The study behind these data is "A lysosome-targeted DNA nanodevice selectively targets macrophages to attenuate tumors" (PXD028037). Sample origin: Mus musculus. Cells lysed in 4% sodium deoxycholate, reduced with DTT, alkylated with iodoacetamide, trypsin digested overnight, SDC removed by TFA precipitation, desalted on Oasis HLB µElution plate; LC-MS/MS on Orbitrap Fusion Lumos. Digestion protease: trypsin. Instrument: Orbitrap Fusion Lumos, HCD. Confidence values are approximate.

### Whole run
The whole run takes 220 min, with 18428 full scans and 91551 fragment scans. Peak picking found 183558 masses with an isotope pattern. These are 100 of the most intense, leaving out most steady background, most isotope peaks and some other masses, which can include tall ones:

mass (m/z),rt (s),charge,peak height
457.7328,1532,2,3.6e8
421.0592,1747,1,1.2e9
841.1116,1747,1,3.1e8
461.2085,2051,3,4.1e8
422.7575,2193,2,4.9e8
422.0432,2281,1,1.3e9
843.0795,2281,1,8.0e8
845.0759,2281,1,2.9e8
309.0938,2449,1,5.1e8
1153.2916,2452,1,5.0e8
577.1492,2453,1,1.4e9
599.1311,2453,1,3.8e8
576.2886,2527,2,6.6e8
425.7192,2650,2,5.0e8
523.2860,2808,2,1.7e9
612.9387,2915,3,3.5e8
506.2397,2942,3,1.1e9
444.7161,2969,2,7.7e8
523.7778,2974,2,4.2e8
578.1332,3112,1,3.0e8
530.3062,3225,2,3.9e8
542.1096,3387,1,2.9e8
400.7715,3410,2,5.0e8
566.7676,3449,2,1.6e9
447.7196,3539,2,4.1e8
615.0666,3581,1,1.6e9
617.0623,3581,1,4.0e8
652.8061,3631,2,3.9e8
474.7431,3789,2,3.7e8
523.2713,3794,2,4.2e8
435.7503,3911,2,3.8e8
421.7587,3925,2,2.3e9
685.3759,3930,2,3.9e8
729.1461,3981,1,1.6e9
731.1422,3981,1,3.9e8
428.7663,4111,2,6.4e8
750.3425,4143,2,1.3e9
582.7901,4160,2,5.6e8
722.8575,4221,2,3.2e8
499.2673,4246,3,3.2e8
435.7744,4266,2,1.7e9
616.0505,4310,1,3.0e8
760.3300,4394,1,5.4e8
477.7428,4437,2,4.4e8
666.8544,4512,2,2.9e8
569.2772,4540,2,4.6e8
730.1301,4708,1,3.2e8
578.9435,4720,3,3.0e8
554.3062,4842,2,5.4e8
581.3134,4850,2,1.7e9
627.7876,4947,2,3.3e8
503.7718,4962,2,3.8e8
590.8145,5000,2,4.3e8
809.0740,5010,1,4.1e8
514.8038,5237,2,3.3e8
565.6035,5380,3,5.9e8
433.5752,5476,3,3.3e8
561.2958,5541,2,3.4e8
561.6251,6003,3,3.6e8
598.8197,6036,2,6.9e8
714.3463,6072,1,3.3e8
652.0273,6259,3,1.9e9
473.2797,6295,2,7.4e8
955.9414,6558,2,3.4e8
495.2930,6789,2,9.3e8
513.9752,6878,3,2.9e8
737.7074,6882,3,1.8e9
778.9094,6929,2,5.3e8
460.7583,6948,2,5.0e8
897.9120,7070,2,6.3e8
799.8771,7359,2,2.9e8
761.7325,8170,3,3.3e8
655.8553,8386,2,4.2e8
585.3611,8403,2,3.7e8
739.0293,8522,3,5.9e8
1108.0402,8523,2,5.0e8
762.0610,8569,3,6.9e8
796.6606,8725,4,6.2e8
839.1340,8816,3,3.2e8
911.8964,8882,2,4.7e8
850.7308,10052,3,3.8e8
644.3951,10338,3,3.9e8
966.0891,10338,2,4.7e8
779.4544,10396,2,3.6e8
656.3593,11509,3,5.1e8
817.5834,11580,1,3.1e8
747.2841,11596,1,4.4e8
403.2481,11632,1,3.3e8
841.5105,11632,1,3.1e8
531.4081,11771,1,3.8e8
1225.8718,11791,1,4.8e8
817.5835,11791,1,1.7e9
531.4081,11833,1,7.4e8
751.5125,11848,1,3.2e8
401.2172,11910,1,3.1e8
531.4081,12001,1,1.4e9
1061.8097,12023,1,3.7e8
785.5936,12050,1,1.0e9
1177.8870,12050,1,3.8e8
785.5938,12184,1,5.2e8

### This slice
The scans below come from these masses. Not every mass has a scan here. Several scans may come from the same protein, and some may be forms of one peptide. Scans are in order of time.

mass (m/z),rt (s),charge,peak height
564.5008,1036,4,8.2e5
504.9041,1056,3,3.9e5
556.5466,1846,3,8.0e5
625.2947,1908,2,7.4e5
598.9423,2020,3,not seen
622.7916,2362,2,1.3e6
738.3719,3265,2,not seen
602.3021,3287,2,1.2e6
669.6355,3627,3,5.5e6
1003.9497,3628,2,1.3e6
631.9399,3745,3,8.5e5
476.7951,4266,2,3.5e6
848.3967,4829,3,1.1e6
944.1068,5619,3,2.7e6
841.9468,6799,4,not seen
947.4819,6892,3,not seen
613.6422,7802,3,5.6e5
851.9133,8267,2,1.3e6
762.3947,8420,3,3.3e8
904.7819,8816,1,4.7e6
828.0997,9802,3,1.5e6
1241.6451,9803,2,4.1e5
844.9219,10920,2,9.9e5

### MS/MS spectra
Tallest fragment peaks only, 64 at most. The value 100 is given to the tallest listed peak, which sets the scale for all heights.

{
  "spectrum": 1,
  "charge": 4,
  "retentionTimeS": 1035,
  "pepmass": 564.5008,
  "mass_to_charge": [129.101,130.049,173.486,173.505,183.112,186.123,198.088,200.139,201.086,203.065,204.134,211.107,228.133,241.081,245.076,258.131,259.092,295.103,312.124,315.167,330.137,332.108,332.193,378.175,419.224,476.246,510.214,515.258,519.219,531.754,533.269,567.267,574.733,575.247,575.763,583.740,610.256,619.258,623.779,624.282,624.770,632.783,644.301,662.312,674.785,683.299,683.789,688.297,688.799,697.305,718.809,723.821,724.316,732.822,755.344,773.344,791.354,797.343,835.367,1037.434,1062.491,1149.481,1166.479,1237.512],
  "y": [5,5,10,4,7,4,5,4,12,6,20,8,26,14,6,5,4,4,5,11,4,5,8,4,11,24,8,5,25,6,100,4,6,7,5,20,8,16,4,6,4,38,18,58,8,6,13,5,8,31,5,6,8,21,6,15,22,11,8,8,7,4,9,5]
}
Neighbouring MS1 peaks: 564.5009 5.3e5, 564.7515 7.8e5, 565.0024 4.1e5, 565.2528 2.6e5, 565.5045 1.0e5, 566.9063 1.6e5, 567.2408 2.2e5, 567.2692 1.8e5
ID: LNPHKDNDGASDEAEEGGSQGK
Confidence in the match: 99%
From: Protein phosphatase 1B (Ppm1b, Q99NF7)
Annotated peaks: y2 +GK 204.134; y3 +Q 332.193; y4 +S 419.224; y5 +G 476.246; y6 +G 533.269; y7 +E 662.312; y8 +E 791.354; b2 +LN 228.133; b10 1062.491; b10++ 531.754; b12++ +SD 632.783; b13++ +E 697.305; b14++ +A 732.822; b15++ +E 797.343; y1-H2O 129.101; y2-H2O 186.123; y3-NH3 315.167; y6-H2O 515.258; y6-H2O++ 258.131; y7-H2O 644.301; y8-H2O 773.344; b2-NH3 211.107; b12-H2O++ 623.779; b13-H2O++ 688.297; b14-H2O++ 723.821; b14-NH3++ 724.316; a2 200.139; int. EA 201.086; int. SD 203.065; int. EE-H2O 241.081; int. DE 245.076; int. EE 259.092; int. SDE 332.108; b12-H2O++ isotope 624.282; b13-H2O++ isotope 688.799

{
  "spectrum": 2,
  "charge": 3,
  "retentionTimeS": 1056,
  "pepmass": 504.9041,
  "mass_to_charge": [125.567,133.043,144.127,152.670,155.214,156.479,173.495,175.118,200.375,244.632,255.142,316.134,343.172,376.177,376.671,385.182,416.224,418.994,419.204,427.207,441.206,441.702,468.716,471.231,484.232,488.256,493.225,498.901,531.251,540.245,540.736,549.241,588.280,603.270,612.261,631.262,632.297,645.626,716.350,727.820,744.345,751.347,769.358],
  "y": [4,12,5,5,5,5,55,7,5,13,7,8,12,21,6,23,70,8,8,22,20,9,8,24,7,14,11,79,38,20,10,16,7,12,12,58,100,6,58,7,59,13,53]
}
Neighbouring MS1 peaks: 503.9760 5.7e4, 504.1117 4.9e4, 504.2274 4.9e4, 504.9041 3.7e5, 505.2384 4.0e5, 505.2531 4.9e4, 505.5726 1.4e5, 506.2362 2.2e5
ID: RGEQC(cam)IHTDSGPR
Confidence in the match: 99%
From: Neurogenic locus notch homolog protein 2 (Notch2, O35516)
Annotated peaks: y1 +R 175.118; y4 +SGP 416.224; y5 +D 531.251; y6 +T 632.297; y7 +H 769.358; y7++ 385.182; b3 +RGE 343.172; b4 +Q 471.231; b5 +C(cam) 631.262; b5++ 316.134; b6 +I 744.345; b7++ +H 441.206; b9++ +TD 549.241; y2-NH3 255.142; y7-H2O 751.347; y7-H2O++ 376.177; y7-NH3++ 376.671; b11-H2O++ 612.261; a5 603.270; a6 716.350; prec-H2O+++ 498.901; immonium C(cam) 133.043

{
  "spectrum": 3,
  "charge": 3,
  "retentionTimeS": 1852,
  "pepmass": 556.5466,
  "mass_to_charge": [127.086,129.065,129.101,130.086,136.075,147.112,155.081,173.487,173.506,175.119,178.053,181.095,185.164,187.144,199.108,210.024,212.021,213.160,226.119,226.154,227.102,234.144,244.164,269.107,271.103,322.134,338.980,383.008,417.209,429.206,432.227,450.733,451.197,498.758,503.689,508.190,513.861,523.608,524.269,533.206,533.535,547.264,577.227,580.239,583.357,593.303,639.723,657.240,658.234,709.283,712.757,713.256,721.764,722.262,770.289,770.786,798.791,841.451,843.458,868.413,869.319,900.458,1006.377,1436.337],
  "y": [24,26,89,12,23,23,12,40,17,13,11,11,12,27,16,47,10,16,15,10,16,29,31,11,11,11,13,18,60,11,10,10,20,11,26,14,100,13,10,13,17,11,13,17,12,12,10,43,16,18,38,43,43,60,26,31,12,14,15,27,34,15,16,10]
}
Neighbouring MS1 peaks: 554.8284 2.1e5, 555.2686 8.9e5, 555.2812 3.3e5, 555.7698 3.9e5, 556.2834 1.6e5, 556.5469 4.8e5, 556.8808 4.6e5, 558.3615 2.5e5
ID: AGPEC(cam)FHC(cam)EEGC(cam)SK
Confidence in the match: 99%
From: Nuclear transcription factor, X-box binding-like 1 (Nfxl1, E9Q8I7)
Annotated peaks: y1 +K 147.112; y2 +S 234.144; y4 +GC(cam) 451.197; y5 +E 580.239; y6 +E 709.283; y7 +C(cam) 869.319; y8 +H 1006.377; y8++ 503.689; y9++ +F 577.227; y10++ +C(cam) 657.240; y11++ +E 721.764; y12++ +P 770.289; y12+++ 513.861; y13++ +G 798.791; b2 +AG 129.065; b3 +P 226.119; y1-H2O 129.101; y1-NH3 130.086; y11-H2O++ 712.757; y11-NH3++ 713.256; y11++ isotope 722.262; y12++ isotope 770.786

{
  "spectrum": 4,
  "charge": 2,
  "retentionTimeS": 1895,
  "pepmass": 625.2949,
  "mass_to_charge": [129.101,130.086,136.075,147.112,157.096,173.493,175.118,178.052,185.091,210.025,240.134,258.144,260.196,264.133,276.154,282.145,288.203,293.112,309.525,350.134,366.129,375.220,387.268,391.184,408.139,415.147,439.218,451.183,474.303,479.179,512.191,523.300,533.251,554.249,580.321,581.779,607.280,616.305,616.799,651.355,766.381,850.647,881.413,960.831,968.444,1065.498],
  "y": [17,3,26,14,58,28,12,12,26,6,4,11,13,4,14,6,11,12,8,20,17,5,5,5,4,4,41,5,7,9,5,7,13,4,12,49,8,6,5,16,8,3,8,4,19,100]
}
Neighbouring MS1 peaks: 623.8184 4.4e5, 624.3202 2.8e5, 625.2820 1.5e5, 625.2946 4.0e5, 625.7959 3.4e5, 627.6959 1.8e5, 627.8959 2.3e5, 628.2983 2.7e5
ID: SPPSDDAGPGPPR
Confidence in the match: 99%
From: Major facilitator superfamily domain-containing protein 12 (Mfsd12, Q3U481)
Annotated peaks: y1 +R 175.118; y5 523.300; y6 +G 580.321; y7 +A 651.355; y8 +D 766.381; y9 +D 881.413; y10 +S 968.444; y11 +P 1065.498; y11++ 533.251; y12++ +P 581.779; b2 +SP 185.091; b3 +P 282.145; b3-H2O 264.133; a2 157.096; int. PSDD 415.147

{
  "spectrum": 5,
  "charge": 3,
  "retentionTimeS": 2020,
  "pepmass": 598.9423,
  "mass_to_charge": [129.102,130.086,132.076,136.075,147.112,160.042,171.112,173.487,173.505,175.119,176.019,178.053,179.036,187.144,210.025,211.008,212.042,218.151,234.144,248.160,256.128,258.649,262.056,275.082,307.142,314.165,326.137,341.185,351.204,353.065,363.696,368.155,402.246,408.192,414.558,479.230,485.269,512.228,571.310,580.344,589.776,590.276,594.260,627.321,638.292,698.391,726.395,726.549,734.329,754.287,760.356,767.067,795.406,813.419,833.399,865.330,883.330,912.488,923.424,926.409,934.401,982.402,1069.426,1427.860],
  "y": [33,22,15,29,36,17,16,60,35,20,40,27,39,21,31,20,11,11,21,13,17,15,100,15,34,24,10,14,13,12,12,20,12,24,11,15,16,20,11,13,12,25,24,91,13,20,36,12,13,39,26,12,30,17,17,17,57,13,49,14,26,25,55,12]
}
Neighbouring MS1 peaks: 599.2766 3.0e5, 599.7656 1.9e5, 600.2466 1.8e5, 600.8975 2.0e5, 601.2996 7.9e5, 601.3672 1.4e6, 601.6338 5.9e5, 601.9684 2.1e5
ID: VRENQVSVEC(cam)DATC(cam)K
Confidence in the match: 99%
From: Nuclear transcription factor, X-box binding-like 1 (Nfxl1, E9Q8I7)
Annotated peaks: y1 +K 147.112; y2 +C(cam) 307.142; y3 +T 408.192; y4 +A 479.230; y5 +D 594.260; y6 +C(cam) 754.287; y7 +E 883.330; y8 +V 982.402; y9 +S 1069.426; b5 627.321; b5++ 314.165; b6 +V 726.395; b6++ 363.696; b7 +S 813.419; b8 +V 912.488; y1-H2O 129.102; y1-NH3 130.086; y7-H2O 865.330; b7-H2O 795.406; a6 698.391

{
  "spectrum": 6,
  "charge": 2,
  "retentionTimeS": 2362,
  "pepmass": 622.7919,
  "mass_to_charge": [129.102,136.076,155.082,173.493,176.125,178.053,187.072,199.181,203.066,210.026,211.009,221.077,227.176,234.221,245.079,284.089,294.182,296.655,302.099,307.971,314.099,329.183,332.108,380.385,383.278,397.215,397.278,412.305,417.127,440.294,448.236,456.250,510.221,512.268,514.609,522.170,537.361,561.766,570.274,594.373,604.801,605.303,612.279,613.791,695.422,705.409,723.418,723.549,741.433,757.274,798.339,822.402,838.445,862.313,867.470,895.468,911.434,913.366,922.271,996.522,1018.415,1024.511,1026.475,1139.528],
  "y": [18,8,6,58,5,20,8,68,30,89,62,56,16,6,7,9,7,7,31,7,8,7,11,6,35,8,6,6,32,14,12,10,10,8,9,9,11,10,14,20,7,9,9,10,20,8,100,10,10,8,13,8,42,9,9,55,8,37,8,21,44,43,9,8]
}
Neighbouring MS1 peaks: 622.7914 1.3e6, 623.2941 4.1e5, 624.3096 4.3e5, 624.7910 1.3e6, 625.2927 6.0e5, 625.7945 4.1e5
ID: LIRGPGEN(deam)GEDS
Confidence in the match: 99%
From: Twinfilin-2 (Twf2, Q9Z0P5)
Annotated peaks: y2 +DS 221.077; y5 +N(deam)GE 522.170; y9 862.313; y10 +R 1018.415; b2 +LI 227.176; b3 +R 383.278; b4 +G 440.294; b5 +P 537.361; b6 +G 594.373; b7 +E 723.418; b8 +N(deam) 838.445; b9 +G 895.468; b9++ 448.236; b10 +E 1024.511; b11 +D 1139.528; b11++ 570.274; y2-H2O 203.066; y3-H2O 332.108; b7-H2O 705.409; b11-NH3++ 561.766; a2 199.181; a4 412.305; a7 695.422; a9 867.470; a10 996.522; prec-H2O++ 613.791; int. GP 155.082; int. GE 187.072; int. EN(deam) 245.079; int. GEN(deam)-H2O 284.089; int. GEN(deam) 302.099; int. N(deam)GED 417.127

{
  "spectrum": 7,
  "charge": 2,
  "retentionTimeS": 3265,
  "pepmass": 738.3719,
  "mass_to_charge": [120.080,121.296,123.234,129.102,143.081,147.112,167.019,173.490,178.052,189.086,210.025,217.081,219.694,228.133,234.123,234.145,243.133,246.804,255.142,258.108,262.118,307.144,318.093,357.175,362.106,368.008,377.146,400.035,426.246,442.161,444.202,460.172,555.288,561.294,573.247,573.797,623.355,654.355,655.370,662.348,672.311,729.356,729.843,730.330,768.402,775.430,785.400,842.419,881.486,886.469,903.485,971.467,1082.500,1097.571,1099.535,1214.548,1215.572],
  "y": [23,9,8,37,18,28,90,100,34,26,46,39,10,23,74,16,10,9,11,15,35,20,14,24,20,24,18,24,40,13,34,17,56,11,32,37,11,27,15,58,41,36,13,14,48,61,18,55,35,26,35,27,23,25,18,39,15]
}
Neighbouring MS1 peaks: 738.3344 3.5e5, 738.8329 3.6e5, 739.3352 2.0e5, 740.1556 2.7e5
ID: AADSDLQITNAQTK
Confidence in the match: 99%
From: E3 ubiquitin-protein ligase RBBP6 (Rbbp6, P97868)
Annotated peaks: y1 +K 147.112; y5 561.294; y6 +T 662.348; y7 +I 775.430; y8 +Q 903.485; b2 +AA 143.081; b3 +D 258.108; b5 +SD 460.172; b6 +L 573.247; y1-H2O 129.102; y8-NH3 886.469; b5-H2O 442.161; b11-H2O 1082.500; prec-H2O++ 729.356; int. DSD 318.093; int. DLQ 357.175
Likely co-fragmented peptide: NFDQEGLVEHC(cam)K (2+, m/z 738.33): b2 262.118; y2 307.144; b3 377.146; y3 444.202; y5 672.311; y6 785.400; y7 842.419; y10 1214.548

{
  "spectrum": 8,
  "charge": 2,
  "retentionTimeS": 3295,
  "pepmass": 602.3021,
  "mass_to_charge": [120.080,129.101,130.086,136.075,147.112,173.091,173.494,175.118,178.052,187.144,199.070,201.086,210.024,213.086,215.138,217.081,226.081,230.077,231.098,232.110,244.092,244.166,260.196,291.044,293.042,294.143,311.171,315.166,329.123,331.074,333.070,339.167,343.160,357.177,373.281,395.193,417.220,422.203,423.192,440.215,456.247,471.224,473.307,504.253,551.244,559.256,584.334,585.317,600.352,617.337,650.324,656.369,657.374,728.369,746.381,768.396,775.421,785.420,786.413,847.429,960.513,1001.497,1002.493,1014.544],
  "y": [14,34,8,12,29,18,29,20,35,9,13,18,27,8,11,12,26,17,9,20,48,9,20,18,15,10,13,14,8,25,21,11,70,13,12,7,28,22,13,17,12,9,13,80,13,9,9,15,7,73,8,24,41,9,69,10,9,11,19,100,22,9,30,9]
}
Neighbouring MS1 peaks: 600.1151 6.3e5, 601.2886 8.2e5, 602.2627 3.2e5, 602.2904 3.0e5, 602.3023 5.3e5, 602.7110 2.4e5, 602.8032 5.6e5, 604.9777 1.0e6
ID: ENLTELSGGQR
Confidence in the match: 99%
From: Structural maintenance of chromosomes protein 2 (Smc2, Q8CG48)
Annotated peaks: y1 +R 175.118; y4 +GGQ 417.220; y5 +S 504.253; y6 +L 617.337; y7 +E 746.381; y8 +T 847.429; y9 +L 960.513; b2 +EN 244.092; b3 +L 357.177; y7-H2O 728.369; b2-H2O 226.081; b3-H2O 339.167; b4-H2O 440.215; int. LSGG 315.166

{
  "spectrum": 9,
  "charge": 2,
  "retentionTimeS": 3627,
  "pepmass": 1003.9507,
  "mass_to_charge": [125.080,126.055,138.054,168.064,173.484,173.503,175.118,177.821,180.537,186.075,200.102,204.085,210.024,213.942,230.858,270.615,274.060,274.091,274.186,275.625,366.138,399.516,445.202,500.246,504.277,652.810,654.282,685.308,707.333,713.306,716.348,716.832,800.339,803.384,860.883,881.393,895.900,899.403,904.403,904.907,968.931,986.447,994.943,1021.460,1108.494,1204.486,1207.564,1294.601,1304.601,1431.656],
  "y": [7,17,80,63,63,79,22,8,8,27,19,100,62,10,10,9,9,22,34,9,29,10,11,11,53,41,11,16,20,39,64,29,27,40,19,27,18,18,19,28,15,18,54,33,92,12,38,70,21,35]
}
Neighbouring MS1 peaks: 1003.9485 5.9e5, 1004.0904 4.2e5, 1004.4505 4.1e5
ID: AQSSAMHSVSSMSPDTEVR
Confidence in the match: 99%
From: Tyrosine-protein phosphatase non-receptor type 1 (Ptpn1, P35821)
Annotated peaks: y1 +R 175.118; y2 +V 274.186; y4 +TE 504.277; y6 +PD 716.348; y7 +S 803.384; y9 +SM 1021.460; y10 +S 1108.494; y11 +V 1207.564; y12 +S 1294.601; y13 +H 1431.656; y16++ +SAM 860.883; y17++ +S 904.403; b2 +AQ 200.102; b5 +SSA 445.202; b7 +MH 713.306; b8 +S 800.339; b9 +V 899.403; b10 +S 986.447; b12 +SM 1204.486; y13-H2O++ 707.333; y17-NH3++ 895.900; b9-H2O 881.393; a7 685.308; prec-H2O++ 994.943; y17++ isotope 904.907

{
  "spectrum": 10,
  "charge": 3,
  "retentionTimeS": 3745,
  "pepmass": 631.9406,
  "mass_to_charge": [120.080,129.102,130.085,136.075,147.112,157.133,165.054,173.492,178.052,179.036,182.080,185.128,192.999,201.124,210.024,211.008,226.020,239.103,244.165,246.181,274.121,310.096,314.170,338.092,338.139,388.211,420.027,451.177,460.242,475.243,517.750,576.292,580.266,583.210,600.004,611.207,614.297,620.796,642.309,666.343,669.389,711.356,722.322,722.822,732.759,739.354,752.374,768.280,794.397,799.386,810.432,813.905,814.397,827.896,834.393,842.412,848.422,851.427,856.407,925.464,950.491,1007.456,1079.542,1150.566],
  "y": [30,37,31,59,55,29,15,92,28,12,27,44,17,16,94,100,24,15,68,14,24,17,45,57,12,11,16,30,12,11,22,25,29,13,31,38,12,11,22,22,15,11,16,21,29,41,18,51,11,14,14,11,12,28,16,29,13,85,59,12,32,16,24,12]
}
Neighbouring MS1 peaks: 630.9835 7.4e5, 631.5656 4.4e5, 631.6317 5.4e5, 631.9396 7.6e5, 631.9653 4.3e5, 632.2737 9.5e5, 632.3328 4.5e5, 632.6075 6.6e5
ID: C(pyrocam)GHLC(cam)PESC(cam)HDQALVK
Confidence in the match: 70%
From: Nuclear transcription factor, X-box binding-like 1 (Nfxl1, E9Q8I7), if the peptide is right
Annotated peaks: y1 +K 147.112; y2 +V 246.181; y11++ 642.309; y12++ +C(cam) 722.322; b3 +C(pyrocam)GH 338.092; b4 +L 451.177; b5 +C(cam) 611.207; b12++ 732.759; b13++ +A 768.280; y1-H2O 129.102; y1-NH3 130.085; a3 310.096; a5 583.210; y12++ isotope 722.822

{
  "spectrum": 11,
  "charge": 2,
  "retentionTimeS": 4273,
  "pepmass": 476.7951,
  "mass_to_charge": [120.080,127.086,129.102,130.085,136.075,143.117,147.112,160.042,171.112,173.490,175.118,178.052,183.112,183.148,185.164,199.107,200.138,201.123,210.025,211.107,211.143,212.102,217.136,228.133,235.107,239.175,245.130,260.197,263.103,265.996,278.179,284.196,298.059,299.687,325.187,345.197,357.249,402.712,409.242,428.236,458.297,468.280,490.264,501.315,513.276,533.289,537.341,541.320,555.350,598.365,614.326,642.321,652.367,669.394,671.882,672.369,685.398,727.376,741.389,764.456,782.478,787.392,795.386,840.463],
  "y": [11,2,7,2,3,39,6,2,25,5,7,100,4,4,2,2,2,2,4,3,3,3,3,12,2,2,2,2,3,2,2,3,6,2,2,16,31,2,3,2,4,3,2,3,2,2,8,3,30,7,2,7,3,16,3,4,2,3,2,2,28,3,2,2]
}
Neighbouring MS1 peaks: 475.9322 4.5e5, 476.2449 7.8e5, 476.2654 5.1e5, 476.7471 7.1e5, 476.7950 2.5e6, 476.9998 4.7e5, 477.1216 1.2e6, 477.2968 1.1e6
ID: AVLNPTPIK
Confidence in the match: 99%
From: Rho-related GTP-binding protein RhoG (Rhog, P84096)
Annotated peaks: y1 +K 147.112; y2 +I 260.197; y3 +P 357.249; y4 +T 458.297; y5 +P 555.350; y5++ 278.179; y6 +N 669.394; y7 +L 782.478; b2 +AV 171.112; b3 +L 284.196; y1-H2O 129.102; y1-NH3 130.085; y5-H2O 537.341; y6-NH3 652.367; a2 143.117; prec-NH3++ 468.280; int. PI-CO 183.148; int. PT 199.107; int. LN-CO 200.138; int. PI 211.143; int. NP 212.102; int. LN 228.133; int. LNP 325.187; int. PTPI 409.242

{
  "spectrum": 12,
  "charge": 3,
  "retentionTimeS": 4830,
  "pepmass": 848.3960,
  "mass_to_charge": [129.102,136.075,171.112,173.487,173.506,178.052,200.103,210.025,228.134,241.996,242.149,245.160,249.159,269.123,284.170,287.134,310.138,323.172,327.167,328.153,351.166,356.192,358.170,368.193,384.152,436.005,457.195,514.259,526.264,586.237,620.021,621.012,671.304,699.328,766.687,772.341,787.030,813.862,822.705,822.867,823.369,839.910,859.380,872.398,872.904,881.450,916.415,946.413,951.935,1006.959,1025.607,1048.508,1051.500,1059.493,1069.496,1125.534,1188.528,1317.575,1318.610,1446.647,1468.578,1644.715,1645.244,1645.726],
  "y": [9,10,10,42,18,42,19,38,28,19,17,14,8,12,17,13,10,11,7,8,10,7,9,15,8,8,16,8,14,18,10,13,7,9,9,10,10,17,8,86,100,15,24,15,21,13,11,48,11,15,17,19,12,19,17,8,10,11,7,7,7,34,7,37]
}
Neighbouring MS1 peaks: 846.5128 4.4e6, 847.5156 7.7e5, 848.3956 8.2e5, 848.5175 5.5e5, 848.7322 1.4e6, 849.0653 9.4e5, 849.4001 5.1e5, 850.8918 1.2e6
ID: GGLQSAQASVPTEEELSSTEEEHK
Confidence in the match: 99%
From: Tyrosine-protein phosphatase non-receptor type 1 (Ptpn1, P35821)
Annotated peaks: y2 +HK 284.170; y5 +EEE 671.304; y6 +T 772.341; y7 +S 859.380; y8 +S 946.413; y9 +L 1059.493; y10 +E 1188.528; y11 +E 1317.575; y12 +E 1446.647; y14 +PT 1644.715; y14++ 822.867; y15++ +V 872.398; b3 +GGL 228.134; b4 +Q 356.192; b6 +SA 514.259; y1-H2O 129.102; y14-H2O++ 813.862; y18-NH3++ 1006.959; b10-H2O 881.450; int. QSA-H2O 269.123; int. QSA 287.134; int. PTE-H2O 310.138; int. PTE 328.153; int. SAQA 358.170; int. PTEE 457.195; int. PTEEE 586.237; y14++ isotope 823.369; y15++ isotope 872.904; y14 isotope 1645.726

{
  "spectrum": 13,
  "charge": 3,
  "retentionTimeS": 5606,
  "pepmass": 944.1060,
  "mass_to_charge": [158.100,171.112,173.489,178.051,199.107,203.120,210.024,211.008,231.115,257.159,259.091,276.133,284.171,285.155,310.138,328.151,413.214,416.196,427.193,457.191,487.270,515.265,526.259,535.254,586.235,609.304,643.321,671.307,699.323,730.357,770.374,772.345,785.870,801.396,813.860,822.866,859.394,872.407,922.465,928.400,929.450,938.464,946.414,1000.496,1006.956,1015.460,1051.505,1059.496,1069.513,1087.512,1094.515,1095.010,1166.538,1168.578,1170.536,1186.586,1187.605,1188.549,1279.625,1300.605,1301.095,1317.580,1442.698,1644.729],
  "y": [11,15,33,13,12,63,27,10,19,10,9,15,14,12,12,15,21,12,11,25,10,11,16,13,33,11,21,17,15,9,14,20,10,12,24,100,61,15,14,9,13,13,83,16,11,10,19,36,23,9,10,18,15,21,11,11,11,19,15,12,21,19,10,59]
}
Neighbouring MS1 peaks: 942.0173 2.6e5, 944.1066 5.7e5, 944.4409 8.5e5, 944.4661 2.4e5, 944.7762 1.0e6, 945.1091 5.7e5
Relative to scan 12, the neutral mass is about 287.13 Da heavier. Shared peaks include scan 12's y7, y8, y9, y10, y11, y14, y14++ and y15++. Shifted by that mass: scan 12's b3 to 515.265 (b6 here), b4 to 643.321 (b7 here), b6 to 801.396 (b9 here).
ID: MVGGGLQSAQASVPTEEELSSTEEEHK
Confidence in the match: 99%
From: Tyrosine-protein phosphatase non-receptor type 1 (Ptpn1, P35821)
Annotated peaks: y2 +HK 284.171; y3 +E 413.214; y5 +EE 671.307; y6 +T 772.345; y7 +S 859.394; y8 +S 946.414; y9 +L 1059.496; y10 +E 1188.549; y11 +E 1317.580; y14 +PTE 1644.729; y14++ 822.866; y15++ +V 872.407; y18++ +QAS 1015.460; y20++ +SA 1094.515; y25++ 1300.605; b2 +MV 231.115; b6 515.265; b7 +Q 643.321; b8 +S 730.357; b9 +A 801.396; b10 +Q 929.450; b11 +A 1000.496; b12 +S 1087.512; b13 +V 1186.586; y8-H2O 928.400; y10-H2O 1170.536; y14-H2O++ 813.860; y18-NH3++ 1006.956; b12-H2O 1069.513; b13-H2O 1168.578; a2 203.120; a6 487.270; int. GL 171.112; int. PT 199.107; int. EE 259.091; int. GGGL 285.155; int. PTE-H2O 310.138; int. PTE 328.151; int. PTEE 457.191; int. PTEEE 586.235; int. PTEEEL 699.323; y20++ isotope 1095.010

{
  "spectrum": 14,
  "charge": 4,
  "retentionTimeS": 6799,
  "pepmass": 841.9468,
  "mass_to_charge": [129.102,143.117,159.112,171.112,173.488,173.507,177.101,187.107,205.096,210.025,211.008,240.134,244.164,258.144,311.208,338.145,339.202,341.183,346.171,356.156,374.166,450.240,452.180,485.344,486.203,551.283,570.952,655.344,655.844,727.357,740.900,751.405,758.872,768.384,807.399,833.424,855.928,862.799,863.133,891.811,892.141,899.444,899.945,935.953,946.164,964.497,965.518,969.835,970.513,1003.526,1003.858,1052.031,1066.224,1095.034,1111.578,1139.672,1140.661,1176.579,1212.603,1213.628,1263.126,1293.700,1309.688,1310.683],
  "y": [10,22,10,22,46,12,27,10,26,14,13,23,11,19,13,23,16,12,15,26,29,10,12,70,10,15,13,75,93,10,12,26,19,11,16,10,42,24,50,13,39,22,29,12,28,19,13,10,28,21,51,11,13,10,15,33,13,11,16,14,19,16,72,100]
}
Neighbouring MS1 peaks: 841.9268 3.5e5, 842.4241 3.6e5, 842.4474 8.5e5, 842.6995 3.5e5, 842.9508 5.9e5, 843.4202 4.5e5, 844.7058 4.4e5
ID: GISVTAYSPLGSPDRPSAKPEDPSLLEDPKIK
Confidence in the match: 90%
From: Aldose reductase-related protein 2 (Akr1b8, P45377)
Annotated peaks: y4 485.344; y10 1139.672; y13++ +PED 740.900; y24++ 1293.700; y24+++ 862.799; y25+++ +S 891.811; y26+++ +Y 946.164; y27+++ +A 969.835; y28+++ +T 1003.526; b2 +GI 171.112; b3 +S 258.144; y1-H2O 129.102; b3-H2O 240.134; b4-H2O 339.202; b26-H2O++ 1309.688; a2 143.117; int. DPK 341.183; y24+++ isotope 863.133; y25+++ isotope 892.141; y28+++ isotope 1003.858
Likely co-fragmented peptide: STGGAPTFNVTVTMTAK (2+, m/z 841.92): b5 374.166; y4 450.240; y5 551.283; y7 751.405; y10 1111.578

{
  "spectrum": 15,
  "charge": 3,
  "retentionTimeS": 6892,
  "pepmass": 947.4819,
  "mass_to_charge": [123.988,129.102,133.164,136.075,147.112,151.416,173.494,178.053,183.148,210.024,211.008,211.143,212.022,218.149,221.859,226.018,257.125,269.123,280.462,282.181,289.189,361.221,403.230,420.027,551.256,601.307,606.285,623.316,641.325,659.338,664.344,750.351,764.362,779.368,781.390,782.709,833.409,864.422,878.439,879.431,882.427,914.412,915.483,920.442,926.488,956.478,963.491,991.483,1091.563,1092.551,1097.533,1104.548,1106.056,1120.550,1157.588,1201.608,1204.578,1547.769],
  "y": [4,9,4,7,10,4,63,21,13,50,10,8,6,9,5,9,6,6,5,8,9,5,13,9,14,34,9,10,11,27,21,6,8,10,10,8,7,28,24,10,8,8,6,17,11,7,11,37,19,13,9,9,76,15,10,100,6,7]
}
ID: GTTSAQLPGLAQENATVPIASSQEEAAAK
Confidence in the match: 90%
From: Protein phosphatase 1 regulatory subunit 21 (Ppp1r21, Q3TDD9)
Annotated peaks: y1 +K 147.112; y2 +A 218.149; y3 +A 289.189; y8 833.409; y9 +S 920.442; y10 +A 991.483; y11 +I 1104.548; y12 +P 1201.608; y12++ 601.307; y22++ 1091.563; b7 659.338; b10 +PGL 926.488; y1-H2O 129.102; b7-H2O 641.325; int. PIA 282.181

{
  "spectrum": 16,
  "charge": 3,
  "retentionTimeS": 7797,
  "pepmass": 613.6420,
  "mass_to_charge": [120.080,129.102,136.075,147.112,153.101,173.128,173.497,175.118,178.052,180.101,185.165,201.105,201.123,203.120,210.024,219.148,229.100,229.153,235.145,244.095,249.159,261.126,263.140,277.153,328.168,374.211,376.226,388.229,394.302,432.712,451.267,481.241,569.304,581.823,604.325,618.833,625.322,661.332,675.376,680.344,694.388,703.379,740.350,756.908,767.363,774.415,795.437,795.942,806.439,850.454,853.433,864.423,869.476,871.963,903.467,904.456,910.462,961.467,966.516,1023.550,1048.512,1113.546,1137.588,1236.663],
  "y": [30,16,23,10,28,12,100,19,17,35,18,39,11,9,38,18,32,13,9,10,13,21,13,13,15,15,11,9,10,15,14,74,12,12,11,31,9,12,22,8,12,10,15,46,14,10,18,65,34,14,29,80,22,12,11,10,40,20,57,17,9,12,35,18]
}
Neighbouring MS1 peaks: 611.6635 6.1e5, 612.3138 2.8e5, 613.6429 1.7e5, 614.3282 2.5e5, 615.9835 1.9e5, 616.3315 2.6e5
ID: VIC(cam)FSIASPPSYENVR
Confidence in the match: 90%
From: Rho-related GTP-binding protein RhoG (Rhog, P84096)
Annotated peaks: y1 +R 175.118; y3 +NV 388.229; y5 +YE 680.344; y6 +S 767.363; y7 +P 864.423; y7++ 432.712; y8 +P 961.467; y8++ 481.241; y9 +S 1048.512; a2 185.165; immonium F 120.080; immonium Y 136.075

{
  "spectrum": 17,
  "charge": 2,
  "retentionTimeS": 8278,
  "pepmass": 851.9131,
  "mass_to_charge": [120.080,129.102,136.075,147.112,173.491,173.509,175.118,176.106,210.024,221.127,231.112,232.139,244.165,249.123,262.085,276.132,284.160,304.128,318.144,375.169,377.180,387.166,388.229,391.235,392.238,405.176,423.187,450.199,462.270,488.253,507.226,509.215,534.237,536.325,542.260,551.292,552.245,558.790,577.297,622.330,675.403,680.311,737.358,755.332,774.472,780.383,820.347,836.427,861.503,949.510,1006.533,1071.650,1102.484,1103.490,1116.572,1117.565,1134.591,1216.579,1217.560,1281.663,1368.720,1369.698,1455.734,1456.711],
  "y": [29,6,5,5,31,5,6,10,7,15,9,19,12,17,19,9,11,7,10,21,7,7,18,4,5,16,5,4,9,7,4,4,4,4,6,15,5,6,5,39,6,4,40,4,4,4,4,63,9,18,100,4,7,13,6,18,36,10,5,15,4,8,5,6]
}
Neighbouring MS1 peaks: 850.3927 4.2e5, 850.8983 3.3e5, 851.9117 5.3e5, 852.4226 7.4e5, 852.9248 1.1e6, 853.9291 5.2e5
ID: TC(cam)LLIC(cam)YTTN(deam)AFPK
Confidence in the match: 90%
From: Rho-related GTP-binding protein RhoG (Rhog, P84096)
Annotated peaks: y1 +K 147.112; y2 +P 244.165; y3 +F 391.235; y4 +A 462.270; y5 +N(deam) 577.297; y9 1102.484; b2 +TC(cam) 262.085; b3 +L 375.169; b4 +L 488.253; y1-H2O 129.102; immonium F 120.080; immonium Y 136.075

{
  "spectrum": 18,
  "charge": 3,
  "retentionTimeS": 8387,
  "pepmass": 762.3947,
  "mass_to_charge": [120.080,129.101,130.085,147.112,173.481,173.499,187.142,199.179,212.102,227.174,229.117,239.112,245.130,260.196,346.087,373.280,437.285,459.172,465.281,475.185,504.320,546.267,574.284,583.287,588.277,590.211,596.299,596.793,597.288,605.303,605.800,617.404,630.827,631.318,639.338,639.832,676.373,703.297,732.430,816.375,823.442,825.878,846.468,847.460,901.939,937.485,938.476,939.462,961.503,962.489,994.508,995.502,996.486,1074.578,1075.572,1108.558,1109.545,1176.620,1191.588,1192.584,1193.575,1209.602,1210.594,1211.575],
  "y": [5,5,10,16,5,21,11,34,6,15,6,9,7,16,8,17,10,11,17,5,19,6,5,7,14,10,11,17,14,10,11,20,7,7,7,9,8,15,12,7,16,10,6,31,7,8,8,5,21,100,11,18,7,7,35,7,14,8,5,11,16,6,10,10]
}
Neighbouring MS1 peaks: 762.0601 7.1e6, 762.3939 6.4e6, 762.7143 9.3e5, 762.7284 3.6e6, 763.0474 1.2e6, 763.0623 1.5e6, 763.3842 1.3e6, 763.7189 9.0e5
ID: GEQPIFSTRAHVFQIDPNTK
Confidence in the match: 60%
From: Homer protein homolog 1 (Homer1, Q9Z2Y3), if the peptide is right
Annotated peaks: y1 +K 147.112; y5 574.284; y8 +FQI 962.489; y16++ 937.485; y1-H2O 129.101; y1-NH3 130.085; b15-H2O++ 847.460; immonium F 120.080

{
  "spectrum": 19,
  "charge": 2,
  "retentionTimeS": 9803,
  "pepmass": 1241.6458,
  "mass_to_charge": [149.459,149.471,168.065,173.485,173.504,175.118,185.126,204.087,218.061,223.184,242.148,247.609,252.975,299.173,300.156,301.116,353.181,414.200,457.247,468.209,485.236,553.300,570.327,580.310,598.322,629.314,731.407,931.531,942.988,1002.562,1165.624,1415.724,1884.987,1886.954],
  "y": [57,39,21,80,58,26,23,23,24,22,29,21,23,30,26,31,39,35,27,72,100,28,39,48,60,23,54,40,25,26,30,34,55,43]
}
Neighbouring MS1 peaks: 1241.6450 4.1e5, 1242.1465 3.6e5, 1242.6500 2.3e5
ID: ALDQGIPITSASYYATVSLEQVR
Confidence in the match: 90%
From: Queuosine 5'-phosphate N-glycosylase/hydrolase (QNG1, G3X8U3)
Annotated peaks: y1 +R 175.118; y6 731.407; y8 +TV 931.531; y9 +A 1002.562; y10 +Y 1165.624; y12 +SY 1415.724; y17 1884.987; y17++ 942.988; b2 +AL 185.126; b3 +D 300.156; b5 +QG 485.236; b6 +I 598.322; b5-NH3 468.209; b6-H2O 580.310; a6 570.327; int. QGI 299.173; int. DQG 301.116; int. LDQG 414.200

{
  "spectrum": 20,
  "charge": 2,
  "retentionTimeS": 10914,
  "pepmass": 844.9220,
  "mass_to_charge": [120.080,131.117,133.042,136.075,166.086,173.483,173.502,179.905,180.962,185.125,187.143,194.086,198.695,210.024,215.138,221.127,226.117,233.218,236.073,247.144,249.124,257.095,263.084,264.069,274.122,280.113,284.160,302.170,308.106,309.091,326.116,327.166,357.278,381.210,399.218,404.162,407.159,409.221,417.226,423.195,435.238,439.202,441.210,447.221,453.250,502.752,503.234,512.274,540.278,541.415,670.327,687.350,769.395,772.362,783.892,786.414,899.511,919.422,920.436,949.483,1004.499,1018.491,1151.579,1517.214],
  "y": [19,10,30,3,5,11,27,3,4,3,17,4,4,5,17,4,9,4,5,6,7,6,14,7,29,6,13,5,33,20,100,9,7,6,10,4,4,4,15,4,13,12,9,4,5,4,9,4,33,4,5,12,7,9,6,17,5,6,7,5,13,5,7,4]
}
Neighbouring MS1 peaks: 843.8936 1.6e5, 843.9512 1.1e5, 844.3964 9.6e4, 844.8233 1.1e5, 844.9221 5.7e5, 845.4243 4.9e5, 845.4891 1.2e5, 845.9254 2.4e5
ID: TLSYPQTNVFVIC(cam)F
Confidence in the match: 99%
From: Rho-related GTP-binding protein RhoG (Rhog, P84096)
Annotated peaks: y1 +F 166.086; y2 +C(cam) 326.116; y3 +I 439.202; b2 +TL 215.138; b3 +S 302.170; b9 1004.499; b10 +F 1151.579; y2-H2O 308.106; b3-H2O 284.160; b4-H2O 447.221; a2 187.143; int. PQT 327.166; int. PQTN 441.210; int. PQTNV 540.278; int. PQTNVF 687.350; immonium F 120.080; immonium C(cam) 133.042; immonium Y 136.075

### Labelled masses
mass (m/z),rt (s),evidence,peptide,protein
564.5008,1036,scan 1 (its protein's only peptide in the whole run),LNPHKDNDGASDEAEEGGSQGK,Ppm1b (rests on one peptide)
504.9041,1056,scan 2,RGEQC(cam)IHTDSGPR,Notch2
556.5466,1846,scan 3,AGPEC(cam)FHC(cam)EEGC(cam)SK,Nfxl1
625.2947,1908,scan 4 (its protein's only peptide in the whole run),SPPSDDAGPGPPR,Mfsd12 (rests on one peptide)
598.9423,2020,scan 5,VRENQVSVEC(cam)DATC(cam)K,Nfxl1
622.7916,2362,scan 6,LIRGPGEN(deam)GEDS,Twf2
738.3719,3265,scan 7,AADSDLQITNAQTK,Rbbp6
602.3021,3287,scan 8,ENLTELSGGQR,Smc2
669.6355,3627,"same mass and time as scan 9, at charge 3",AQSSAMHSVSSMSPDTEVR,Ptpn1
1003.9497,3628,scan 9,AQSSAMHSVSSMSPDTEVR,Ptpn1
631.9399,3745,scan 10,C(pyrocam)GHLC(cam)PESC(cam)HDQALVK (uncertain),"Nfxl1, if the peptide is right"
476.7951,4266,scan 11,AVLNPTPIK,Rhog
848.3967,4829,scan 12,GGLQSAQASVPTEEELSSTEEEHK,Ptpn1
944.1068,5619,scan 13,MVGGGLQSAQASVPTEEELSSTEEEHK,Ptpn1
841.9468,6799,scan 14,GISVTAYSPLGSPDRPSAKPEDPSLLEDPKIK,Akr1b8
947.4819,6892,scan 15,GTTSAQLPGLAQENATVPIASSQEEAAAK,Ppp1r21
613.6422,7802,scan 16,VIC(cam)FSIASPPSYENVR,Rhog
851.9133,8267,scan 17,TC(cam)LLIC(cam)YTTN(deam)AFPK,Rhog
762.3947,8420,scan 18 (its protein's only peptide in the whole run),GEQPIFSTRAHVFQIDPNTK (uncertain),"Homer1, if the peptide is right (rests on one peptide)"
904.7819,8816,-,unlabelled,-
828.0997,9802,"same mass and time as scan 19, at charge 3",ALDQGIPITSASYYATVSLEQVR,QNG1
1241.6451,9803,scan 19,ALDQGIPITSASYYATVSLEQVR,QNG1
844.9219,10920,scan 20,TLSYPQTNVFVIC(cam)F,Rhog

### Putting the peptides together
- Scans 3 and 5: 2 peptides of Nuclear transcription factor, X-box binding-like 1 (Nfxl1, E9Q8I7). These scans cover residues 701-714 and 821-835 of its 918 residues. Scan 10 may belong here too.
- Scans 9, 12 and 13: 3 peptides of Tyrosine-protein phosphatase non-receptor type 1 (Ptpn1, P35821). These scans cover residues 352-370 and 373-399 of its 432 residues.
- Scans 11, 16, 17 and 20: 4 peptides of Rho-related GTP-binding protein RhoG (Rhog, P84096). These scans cover residues 17-30, 69-94 and 175-183 of its 191 residues.